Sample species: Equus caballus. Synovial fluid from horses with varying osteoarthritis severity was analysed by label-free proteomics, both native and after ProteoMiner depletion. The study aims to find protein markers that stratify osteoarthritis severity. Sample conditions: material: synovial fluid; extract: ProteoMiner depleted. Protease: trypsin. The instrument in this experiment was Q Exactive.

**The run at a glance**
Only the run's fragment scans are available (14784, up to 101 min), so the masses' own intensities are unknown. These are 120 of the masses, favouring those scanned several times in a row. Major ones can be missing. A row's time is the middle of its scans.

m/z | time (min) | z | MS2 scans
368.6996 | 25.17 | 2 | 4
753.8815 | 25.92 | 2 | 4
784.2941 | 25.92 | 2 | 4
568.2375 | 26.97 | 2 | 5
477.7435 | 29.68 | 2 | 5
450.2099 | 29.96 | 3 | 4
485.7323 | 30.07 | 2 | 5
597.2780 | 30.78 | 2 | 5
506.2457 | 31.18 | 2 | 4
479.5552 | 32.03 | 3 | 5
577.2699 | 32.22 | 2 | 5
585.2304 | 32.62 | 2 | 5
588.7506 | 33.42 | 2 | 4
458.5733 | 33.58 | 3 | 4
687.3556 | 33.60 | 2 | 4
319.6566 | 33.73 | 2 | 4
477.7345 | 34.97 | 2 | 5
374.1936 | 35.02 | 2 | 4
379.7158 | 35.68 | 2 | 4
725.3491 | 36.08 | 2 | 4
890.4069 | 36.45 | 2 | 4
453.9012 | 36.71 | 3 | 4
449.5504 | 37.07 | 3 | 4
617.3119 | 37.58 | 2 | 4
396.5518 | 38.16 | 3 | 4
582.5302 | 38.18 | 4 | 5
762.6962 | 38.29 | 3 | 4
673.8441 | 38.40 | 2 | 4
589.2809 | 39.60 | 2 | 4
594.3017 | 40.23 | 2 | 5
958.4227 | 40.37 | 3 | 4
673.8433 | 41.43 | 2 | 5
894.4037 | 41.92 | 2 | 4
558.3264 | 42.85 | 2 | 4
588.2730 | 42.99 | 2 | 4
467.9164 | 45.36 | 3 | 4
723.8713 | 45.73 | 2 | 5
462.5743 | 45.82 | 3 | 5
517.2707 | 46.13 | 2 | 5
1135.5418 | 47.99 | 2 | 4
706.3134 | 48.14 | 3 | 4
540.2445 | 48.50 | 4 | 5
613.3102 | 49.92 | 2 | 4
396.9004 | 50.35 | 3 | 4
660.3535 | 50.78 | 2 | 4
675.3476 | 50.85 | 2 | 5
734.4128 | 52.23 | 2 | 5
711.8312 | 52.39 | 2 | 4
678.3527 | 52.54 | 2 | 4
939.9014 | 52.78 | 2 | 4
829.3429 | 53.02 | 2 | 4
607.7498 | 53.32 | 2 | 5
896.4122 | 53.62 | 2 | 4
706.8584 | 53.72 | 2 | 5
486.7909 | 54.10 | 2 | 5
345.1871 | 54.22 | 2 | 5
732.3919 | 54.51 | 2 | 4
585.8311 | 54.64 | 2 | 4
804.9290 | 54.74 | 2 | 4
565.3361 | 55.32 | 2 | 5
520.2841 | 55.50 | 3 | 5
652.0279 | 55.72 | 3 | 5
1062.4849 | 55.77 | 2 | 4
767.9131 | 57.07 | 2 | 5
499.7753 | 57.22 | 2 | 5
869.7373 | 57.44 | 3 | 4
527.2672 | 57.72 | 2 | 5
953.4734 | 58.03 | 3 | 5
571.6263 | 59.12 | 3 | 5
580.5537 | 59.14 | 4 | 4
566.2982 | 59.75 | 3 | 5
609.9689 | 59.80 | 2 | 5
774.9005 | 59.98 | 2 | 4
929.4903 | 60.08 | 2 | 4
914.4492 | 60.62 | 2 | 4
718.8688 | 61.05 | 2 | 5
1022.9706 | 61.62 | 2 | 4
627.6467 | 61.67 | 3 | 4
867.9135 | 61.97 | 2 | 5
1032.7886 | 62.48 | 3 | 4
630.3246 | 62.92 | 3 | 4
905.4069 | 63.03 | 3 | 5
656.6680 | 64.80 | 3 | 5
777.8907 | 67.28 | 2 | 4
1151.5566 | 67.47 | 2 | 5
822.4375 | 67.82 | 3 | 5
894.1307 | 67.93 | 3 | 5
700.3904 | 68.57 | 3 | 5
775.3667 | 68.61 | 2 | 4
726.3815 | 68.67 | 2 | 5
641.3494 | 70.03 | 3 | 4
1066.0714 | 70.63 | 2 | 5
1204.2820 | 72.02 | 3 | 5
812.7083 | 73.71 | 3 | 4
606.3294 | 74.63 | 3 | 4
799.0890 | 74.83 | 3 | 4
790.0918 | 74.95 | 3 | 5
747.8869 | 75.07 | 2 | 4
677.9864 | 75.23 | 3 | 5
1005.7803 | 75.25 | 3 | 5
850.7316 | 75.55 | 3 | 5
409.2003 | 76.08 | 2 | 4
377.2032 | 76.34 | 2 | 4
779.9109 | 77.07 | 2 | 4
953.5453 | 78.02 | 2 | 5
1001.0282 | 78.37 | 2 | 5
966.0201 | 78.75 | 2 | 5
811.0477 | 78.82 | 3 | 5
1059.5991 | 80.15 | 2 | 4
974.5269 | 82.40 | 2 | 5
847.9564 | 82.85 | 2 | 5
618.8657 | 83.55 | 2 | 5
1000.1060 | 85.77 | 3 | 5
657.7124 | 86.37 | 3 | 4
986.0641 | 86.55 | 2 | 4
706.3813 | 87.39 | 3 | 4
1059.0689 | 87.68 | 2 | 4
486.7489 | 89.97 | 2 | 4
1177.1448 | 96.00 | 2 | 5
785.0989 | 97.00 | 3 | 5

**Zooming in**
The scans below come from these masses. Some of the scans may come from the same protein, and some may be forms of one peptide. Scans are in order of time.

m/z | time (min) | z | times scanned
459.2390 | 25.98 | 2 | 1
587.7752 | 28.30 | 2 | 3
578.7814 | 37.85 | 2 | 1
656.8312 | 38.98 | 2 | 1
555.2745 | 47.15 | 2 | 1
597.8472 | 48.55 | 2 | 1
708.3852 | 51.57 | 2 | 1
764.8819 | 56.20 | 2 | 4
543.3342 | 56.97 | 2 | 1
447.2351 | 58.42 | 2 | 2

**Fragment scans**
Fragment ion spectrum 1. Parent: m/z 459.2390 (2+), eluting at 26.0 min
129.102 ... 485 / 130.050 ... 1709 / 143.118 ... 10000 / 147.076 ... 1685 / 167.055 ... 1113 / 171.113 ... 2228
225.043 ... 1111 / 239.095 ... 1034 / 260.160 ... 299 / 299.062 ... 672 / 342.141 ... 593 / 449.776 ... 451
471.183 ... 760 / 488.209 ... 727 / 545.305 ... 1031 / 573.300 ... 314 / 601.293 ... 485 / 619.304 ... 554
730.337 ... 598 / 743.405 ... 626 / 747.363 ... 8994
Suggested sequence: AVSDRELQ, secure, 98%
Source protein: Clusterin (CLU, Q29482)
Ions assigned:
147.076	y1
260.160	y2
545.305	y4
747.363	y6
171.113	b2
130.050	y1-NH3
730.337	y6-NH3
143.118	a2
488.209	SDRE internal

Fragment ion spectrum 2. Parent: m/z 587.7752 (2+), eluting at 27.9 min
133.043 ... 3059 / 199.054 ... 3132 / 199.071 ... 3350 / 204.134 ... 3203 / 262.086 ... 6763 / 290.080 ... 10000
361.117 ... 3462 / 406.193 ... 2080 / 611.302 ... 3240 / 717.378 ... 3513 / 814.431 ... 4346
Suggested sequence: C(cam)EAPPTISN(deam)GK, secure, 98%
Source protein: Complement component 4 binding protein alpha (C4BPA, A0A3Q2HVB6)
Ions assigned:
204.134	y2
406.193	y4
717.378	y7
814.431	y8
290.080	b2
361.117	b3
133.043	a1
262.086	a2
611.302	PPTISN(deam) internal

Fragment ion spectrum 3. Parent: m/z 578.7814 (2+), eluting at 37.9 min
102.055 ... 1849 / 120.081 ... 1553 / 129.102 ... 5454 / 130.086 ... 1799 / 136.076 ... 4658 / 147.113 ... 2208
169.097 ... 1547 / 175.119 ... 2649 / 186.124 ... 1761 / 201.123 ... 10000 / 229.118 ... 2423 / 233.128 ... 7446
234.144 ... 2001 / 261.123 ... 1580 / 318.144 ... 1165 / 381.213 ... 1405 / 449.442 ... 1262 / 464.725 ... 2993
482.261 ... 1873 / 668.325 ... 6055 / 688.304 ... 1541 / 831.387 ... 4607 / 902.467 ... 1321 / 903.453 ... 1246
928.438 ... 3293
Suggested sequence: VEPYGETFSK, secure, 99%
Source protein: Apolipoprotein A-IV (APOA4, A0A5F5PEE6)
Ions assigned:
147.113	y1
234.144	y2
381.213	y3
482.261	y4
668.325	y6
831.387	y7
928.438	y8
464.725	y8++
229.118	b2
129.102	y1-H2O
130.086	y1-NH3
201.123	a2
233.128	PY-CO internal
261.123	PY internal
318.144	PYG internal
102.055	E immonium
120.081	F immonium
136.076	Y immonium

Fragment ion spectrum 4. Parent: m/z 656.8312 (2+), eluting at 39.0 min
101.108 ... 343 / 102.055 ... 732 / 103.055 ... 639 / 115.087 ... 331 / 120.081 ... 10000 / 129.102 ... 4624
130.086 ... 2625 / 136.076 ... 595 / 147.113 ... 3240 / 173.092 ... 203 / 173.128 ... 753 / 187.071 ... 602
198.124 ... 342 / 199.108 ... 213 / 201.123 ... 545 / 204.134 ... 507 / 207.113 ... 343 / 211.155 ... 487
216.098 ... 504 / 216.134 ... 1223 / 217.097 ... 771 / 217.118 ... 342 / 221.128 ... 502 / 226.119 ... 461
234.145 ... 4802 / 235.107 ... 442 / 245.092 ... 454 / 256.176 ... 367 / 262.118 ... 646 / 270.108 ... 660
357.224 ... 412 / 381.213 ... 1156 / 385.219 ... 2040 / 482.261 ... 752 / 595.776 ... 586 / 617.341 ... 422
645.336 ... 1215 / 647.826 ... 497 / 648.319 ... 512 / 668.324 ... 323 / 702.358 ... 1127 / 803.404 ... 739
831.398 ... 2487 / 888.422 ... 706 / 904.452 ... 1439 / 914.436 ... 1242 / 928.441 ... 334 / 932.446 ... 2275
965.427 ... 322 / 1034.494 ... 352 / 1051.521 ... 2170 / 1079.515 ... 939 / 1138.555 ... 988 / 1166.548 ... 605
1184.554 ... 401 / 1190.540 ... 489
Relative to scan 3, the neutral mass is about 156.10 Da heavier. The peaks in common include scan 3's y1, y2, y3, y4, y6 and y8. Shifted by that mass: that scan's b2 to 385.219 (b3 here).
Suggested sequence: RVEPYGETFSK, secure, 99%
Source protein: Apolipoprotein A-IV (APOA4, A0A5F5PEE6)
Ions assigned:
147.113	y1
234.145	y2
381.213	y3
482.261	y4
668.324	y6
928.441	y8
256.176	b2
385.219	b3
645.336	b5
702.358	b6
831.398	b7
932.446	b8
1079.515	b9
1166.548	b10
129.102	y1-H2O
130.086	y1-NH3
216.134	y2-H2O
217.118	y2-NH3
914.436	b8-H2O
357.224	a3
617.341	a5
803.404	a7
904.452	a8
1051.521	a9
1138.555	a10
647.826	precursor-H2O++
648.319	precursor-NH3++
187.071	GE internal
207.113	FS-CO internal
217.097	FS-H2O internal
235.107	FS internal
101.108	K immonium
102.055	E immonium
120.081	F immonium
136.076	Y immonium

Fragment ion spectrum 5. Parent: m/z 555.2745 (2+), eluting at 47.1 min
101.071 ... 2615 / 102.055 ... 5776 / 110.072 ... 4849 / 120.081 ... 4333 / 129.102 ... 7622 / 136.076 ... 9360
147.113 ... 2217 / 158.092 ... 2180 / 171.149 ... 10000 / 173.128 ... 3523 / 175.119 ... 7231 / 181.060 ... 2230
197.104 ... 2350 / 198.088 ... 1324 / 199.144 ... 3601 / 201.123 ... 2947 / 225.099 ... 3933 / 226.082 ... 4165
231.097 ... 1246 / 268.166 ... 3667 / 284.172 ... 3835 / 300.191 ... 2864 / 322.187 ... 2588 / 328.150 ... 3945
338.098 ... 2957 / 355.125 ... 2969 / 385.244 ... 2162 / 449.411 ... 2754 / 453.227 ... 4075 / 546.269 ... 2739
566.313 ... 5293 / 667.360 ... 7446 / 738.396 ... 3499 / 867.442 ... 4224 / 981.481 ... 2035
Suggested sequence: QNEATLMFR, secure, 99%
Source protein: Apolipoprotein B (APOB, A0A3Q2HRX3)
Ions assigned:
175.119	y1
322.187	y2
453.227	y3
566.313	y4
667.360	y5
738.396	y6
867.442	y7
981.481	y8
158.092	y1-NH3
225.099	b2-H2O
226.082	b2-NH3
355.125	b3-NH3
101.071	a1
546.269	precursor-H2O++
102.055	E immonium
120.081	F immonium

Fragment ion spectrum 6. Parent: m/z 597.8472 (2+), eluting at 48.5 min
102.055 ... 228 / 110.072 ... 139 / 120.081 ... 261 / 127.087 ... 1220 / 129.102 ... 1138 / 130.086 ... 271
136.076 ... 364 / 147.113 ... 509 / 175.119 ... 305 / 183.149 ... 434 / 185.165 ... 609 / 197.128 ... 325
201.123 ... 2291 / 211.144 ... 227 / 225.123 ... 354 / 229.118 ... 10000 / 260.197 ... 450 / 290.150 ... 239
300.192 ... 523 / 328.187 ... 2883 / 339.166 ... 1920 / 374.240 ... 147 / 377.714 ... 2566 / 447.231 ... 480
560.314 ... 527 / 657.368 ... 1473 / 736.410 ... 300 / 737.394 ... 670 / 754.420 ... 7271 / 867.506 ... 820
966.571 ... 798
Suggested sequence: VEVIPPLTGNR, secure, 99%
Source protein: Apolipoprotein B (APOB, A0A3Q2HRX3)
Ions assigned:
175.119	y1
447.231	y4
560.314	y5
657.368	y6
754.420	y7
377.714	y7++
867.506	y8
966.571	y9
229.118	b2
328.187	b3
736.410	y7-H2O
737.394	y7-NH3
201.123	a2
300.192	a3
183.149	IP-CO internal
211.144	IP internal
102.055	E immonium

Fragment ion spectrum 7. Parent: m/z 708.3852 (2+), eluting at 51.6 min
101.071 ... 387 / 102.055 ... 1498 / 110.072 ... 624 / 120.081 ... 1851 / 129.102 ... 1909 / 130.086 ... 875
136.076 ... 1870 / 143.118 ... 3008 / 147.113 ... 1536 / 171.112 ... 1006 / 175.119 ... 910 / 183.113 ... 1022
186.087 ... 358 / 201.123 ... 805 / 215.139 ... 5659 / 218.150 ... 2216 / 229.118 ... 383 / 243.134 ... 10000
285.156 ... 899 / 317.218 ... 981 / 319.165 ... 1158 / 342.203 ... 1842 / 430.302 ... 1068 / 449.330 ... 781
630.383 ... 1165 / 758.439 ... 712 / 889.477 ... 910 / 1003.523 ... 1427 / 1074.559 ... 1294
Suggested sequence: LEVANMQAELVAK, secure, 99%
Source protein: Apolipoprotein B (APOB, A0A3Q2HRX3)
Ions assigned:
147.113	y1
218.150	y2
317.218	y3
430.302	y4
630.383	y6
758.439	y7
889.477	y8
1003.523	y9
1074.559	y10
243.134	b2
342.203	b3
129.102	y1-H2O
130.086	y1-NH3
201.123	y2-NH3
215.139	a2
143.118	VA-CO internal
171.112	VA internal
186.087	AN internal
229.118	EV internal
285.156	VAN internal
101.071	Q immonium
102.055	E immonium

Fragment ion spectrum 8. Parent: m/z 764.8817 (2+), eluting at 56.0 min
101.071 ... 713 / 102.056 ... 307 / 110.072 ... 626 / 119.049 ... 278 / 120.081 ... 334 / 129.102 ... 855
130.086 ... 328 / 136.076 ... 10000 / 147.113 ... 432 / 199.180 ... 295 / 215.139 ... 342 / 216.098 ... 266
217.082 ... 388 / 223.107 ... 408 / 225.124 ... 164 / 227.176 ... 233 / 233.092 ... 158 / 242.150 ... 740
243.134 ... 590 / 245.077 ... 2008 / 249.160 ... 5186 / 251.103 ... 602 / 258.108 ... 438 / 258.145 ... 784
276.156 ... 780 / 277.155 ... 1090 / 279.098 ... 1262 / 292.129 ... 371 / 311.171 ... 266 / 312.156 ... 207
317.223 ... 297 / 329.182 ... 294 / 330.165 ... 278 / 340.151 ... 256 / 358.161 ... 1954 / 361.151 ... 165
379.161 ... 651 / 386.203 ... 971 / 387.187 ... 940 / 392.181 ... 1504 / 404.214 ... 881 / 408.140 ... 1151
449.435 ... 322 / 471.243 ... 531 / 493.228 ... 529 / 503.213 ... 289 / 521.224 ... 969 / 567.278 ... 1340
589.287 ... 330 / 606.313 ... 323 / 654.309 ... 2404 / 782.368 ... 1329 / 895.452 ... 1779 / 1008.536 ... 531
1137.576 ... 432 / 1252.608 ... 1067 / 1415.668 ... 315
Suggested sequence: LYDELLQSYQEK, secure, 99%
Source protein: Clusterin (CLU, Q29482)
Ions assigned:
147.113	y1
276.156	y2
404.214	y3
567.278	y4
654.309	y5
782.368	y6
895.452	y7
1008.536	y8
1137.576	y9
1252.608	y10
1415.668	y11
277.155	b2
392.181	b3
521.224	b4
129.102	y1-H2O
130.086	y1-NH3
258.145	y2-H2O
386.203	y3-H2O
387.187	y3-NH3
503.213	b4-H2O
249.160	a2
493.228	a4
199.180	LL-CO internal
215.139	EL-CO internal
216.098	QS internal
217.082	DE-CO internal
223.107	SY-CO internal
225.124	EL-H2O internal
227.176	LL internal
233.092	SY-H2O internal
242.150	LQ internal
243.134	EL internal
245.077	DE internal
251.103	SY internal
258.108	QE internal
279.098	YD internal
292.129	YQ internal
311.171	LQS-H2O internal
329.182	LQS internal
340.151	DEL-H2O internal
358.161	DEL internal
361.151	QSY-H2O internal
379.161	QSY internal
408.140	YDE internal
471.243	DELL internal
101.071	Q immonium
102.056	E immonium
136.076	Y immonium

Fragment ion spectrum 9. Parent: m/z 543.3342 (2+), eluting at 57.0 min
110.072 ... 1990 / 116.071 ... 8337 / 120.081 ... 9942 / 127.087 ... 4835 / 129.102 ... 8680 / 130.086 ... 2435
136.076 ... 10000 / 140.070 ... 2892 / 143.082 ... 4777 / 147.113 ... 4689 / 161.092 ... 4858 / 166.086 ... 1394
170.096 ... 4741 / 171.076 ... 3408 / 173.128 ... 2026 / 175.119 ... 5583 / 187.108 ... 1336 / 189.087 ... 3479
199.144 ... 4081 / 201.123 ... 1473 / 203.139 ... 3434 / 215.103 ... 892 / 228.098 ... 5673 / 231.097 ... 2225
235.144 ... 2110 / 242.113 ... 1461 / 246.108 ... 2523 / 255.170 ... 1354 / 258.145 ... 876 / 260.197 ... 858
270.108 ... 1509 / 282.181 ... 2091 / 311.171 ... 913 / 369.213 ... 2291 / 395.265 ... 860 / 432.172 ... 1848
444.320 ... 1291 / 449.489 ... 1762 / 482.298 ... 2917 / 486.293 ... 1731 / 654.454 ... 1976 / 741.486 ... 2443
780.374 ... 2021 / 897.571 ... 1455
Suggested sequence: STGVSPLALIK, secure, 99%
Source protein: Apolipoprotein B (APOB, A0A3Q2HRX3)
Ions assigned:
147.113	y1
260.197	y2
444.320	y4
654.454	y6
741.486	y7
897.571	y9
189.087	b2
246.108	b3
129.102	y1-H2O
130.086	y1-NH3
171.076	b2-H2O
228.098	b3-H2O
161.092	a2
258.145	TGV internal
282.181	PLA internal
369.213	SPLA internal
395.265	PLAL internal

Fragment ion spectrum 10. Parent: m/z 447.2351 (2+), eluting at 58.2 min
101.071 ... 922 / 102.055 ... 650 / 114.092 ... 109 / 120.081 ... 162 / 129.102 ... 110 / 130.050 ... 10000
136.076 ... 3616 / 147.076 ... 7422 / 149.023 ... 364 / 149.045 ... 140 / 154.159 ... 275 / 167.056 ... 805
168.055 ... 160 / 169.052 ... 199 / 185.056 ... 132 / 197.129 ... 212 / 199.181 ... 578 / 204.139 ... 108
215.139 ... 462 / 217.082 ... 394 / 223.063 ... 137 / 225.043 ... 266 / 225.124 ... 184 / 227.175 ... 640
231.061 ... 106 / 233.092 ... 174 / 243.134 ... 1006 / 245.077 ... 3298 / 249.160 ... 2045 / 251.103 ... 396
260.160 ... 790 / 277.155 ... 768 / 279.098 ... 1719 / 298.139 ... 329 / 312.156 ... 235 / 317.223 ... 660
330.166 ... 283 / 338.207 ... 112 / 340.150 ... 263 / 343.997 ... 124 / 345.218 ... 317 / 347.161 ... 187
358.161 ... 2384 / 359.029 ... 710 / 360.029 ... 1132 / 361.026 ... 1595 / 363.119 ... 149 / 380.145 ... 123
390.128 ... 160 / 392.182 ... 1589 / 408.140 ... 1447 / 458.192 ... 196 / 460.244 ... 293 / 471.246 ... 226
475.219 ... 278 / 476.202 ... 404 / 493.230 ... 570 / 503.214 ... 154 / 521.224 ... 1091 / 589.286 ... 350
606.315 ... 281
Relative to scan 8, this peptide measures about 635.29 Da lighter. The peaks in common include that scan's b2, b3 and b4. Moved by the same mass: scan 8's y6 to 147.076 (y1 here), y7 to 260.160 (y2 here).
Suggested sequence: LYDELLQ, probable, 95%
Source protein: Clusterin (CLU, Q29482)
Ions assigned:
147.076	y1
260.160	y2
277.155	b2
392.182	b3
521.224	b4
130.050	y1-NH3
243.134	y2-NH3
503.214	b4-H2O
249.160	a2
493.230	a4
199.181	LL-CO internal
217.082	DE-CO internal
227.175	LL internal
245.077	DE internal
251.103	YD-CO internal
279.098	YD internal
340.150	DEL-H2O internal
358.161	DEL internal
390.128	YDE-H2O internal
408.140	YDE internal
471.246	DELL internal
101.071	Q immonium
102.055	E immonium
136.076	Y immonium

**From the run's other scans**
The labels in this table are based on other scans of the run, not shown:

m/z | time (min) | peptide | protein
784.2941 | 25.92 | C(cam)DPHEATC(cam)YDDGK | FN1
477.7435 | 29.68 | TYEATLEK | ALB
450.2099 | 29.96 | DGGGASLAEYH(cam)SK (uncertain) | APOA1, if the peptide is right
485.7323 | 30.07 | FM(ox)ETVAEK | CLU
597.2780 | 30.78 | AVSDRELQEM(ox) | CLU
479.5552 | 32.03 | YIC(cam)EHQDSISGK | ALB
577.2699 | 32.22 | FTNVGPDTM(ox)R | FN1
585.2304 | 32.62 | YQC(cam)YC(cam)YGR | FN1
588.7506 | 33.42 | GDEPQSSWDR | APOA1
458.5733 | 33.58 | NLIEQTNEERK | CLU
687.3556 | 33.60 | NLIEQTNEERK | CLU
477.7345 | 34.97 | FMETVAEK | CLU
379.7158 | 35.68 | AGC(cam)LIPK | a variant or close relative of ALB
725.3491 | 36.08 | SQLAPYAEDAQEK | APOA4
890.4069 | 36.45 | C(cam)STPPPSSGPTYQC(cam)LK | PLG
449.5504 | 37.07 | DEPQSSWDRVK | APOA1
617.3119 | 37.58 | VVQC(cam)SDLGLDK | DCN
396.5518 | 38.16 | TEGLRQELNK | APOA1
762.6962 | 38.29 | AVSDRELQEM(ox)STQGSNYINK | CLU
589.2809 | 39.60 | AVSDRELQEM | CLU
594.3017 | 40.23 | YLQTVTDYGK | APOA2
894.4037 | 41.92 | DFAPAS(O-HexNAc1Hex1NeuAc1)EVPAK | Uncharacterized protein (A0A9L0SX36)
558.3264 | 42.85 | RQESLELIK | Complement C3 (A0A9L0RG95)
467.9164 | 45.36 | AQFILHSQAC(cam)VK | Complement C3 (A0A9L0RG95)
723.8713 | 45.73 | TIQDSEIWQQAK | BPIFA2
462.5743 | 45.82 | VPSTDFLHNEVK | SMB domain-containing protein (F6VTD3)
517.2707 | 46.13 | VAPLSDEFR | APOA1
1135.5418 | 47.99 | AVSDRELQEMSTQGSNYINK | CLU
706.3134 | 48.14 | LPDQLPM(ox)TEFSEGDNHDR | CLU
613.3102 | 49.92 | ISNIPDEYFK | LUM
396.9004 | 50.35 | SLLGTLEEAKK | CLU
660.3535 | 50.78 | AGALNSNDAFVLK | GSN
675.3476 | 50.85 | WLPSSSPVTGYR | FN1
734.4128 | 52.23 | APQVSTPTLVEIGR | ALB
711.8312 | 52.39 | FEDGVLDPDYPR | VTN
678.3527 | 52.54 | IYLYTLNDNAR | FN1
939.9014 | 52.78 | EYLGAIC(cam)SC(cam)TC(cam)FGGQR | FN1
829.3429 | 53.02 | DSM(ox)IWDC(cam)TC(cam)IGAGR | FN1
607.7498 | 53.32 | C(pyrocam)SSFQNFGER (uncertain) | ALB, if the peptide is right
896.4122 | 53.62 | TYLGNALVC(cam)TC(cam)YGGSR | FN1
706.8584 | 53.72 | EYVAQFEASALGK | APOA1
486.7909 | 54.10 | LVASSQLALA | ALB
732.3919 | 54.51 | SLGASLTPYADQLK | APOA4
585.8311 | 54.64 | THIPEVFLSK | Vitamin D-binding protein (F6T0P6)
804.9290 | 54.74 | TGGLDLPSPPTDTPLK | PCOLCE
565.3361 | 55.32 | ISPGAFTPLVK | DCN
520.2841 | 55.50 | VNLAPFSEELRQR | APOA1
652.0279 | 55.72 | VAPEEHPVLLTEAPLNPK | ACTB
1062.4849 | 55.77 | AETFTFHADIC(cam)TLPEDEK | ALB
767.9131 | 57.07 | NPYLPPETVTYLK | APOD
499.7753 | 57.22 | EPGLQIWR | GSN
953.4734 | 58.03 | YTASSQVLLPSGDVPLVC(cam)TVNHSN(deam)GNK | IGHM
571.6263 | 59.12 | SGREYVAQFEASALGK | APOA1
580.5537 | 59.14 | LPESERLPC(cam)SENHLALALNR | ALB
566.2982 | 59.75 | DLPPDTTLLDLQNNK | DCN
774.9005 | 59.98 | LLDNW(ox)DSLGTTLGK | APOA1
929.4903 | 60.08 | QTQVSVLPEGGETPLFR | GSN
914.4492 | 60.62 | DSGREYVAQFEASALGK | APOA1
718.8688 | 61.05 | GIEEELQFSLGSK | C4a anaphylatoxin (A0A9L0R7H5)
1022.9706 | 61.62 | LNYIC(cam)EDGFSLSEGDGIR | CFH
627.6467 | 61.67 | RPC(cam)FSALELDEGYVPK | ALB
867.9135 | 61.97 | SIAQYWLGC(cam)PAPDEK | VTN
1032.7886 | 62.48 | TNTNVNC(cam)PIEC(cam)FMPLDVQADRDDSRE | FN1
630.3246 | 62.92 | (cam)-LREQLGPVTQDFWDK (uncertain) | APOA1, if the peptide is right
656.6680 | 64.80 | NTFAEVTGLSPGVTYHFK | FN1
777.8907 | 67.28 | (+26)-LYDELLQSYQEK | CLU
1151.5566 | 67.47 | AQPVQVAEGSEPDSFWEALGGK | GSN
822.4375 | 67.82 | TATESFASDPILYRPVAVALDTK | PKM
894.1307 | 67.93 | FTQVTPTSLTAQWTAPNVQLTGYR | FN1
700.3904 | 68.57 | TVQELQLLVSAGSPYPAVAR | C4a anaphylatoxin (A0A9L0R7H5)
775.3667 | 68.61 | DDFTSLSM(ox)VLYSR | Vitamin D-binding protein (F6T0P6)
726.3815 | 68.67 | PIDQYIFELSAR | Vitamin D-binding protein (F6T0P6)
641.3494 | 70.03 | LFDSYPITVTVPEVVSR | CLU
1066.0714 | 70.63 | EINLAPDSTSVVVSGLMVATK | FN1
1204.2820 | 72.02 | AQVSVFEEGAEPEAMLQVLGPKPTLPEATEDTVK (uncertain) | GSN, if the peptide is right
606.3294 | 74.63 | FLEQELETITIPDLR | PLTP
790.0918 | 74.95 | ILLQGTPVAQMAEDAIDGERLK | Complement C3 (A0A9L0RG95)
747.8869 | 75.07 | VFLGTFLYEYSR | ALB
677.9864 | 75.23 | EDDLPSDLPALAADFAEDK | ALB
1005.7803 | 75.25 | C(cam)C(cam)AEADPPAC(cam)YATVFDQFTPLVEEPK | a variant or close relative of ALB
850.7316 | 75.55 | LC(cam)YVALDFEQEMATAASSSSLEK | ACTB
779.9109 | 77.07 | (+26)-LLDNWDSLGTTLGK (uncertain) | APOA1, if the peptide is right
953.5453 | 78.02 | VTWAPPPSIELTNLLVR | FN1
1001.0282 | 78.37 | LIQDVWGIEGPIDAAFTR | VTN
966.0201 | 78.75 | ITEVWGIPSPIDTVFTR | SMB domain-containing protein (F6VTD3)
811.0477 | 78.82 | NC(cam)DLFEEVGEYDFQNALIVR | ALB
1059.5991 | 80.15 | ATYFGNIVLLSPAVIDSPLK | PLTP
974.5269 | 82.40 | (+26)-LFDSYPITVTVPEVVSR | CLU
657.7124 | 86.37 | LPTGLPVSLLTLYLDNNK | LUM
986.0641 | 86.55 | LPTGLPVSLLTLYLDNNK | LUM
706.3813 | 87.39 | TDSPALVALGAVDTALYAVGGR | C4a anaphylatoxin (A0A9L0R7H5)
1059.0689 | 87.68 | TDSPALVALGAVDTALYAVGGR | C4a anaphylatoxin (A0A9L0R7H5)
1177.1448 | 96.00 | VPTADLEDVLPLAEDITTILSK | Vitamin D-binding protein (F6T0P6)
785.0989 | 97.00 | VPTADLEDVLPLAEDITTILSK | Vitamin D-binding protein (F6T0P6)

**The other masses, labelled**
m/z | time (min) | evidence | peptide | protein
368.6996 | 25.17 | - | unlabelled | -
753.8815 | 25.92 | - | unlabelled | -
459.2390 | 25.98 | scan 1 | AVSDRELQ | CLU
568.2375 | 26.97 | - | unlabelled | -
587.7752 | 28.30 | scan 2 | C(cam)EAPPTISN(deam)GK | C4BPA
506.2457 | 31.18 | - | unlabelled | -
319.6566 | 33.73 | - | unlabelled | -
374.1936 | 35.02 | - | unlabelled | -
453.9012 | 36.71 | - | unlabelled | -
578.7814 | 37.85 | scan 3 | VEPYGETFSK | APOA4
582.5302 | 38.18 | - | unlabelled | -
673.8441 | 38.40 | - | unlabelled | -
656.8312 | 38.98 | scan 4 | RVEPYGETFSK | APOA4
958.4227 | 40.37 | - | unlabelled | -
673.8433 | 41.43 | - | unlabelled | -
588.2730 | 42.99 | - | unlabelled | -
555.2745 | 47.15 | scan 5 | QNEATLMFR | APOB
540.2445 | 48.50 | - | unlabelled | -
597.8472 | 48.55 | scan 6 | VEVIPPLTGNR | APOB
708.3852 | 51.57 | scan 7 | LEVANMQAELVAK | APOB
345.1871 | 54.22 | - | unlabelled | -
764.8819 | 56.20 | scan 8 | LYDELLQSYQEK | CLU
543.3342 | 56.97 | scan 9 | STGVSPLALIK | APOB
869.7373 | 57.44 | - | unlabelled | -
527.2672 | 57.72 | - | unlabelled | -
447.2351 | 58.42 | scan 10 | LYDELLQ | CLU
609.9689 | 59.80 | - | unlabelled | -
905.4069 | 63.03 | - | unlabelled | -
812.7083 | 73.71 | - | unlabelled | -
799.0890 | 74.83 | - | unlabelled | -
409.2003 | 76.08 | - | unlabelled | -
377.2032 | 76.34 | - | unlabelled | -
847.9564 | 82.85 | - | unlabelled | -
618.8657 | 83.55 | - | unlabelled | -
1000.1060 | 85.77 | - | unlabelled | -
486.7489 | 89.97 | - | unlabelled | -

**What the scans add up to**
- Scans 1, 8 and 10: 3 peptides of Clusterin (CLU, Q29482). These scans cover residues 24-31 and 340-351 of its 449 residues.
- Scans 3 and 4: 2 peptides of Apolipoprotein A-IV (APOA4, A0A5F5PEE6). These scans cover residues 306-316 of its 381 residues.
- Scans 5, 6, 7 and 9: 4 peptides of Apolipoprotein B (APOB, A0A3Q2HRX3). These scans cover residues 214-224, 859-871, 945-955 and 1039-1047 of its 4562 residues.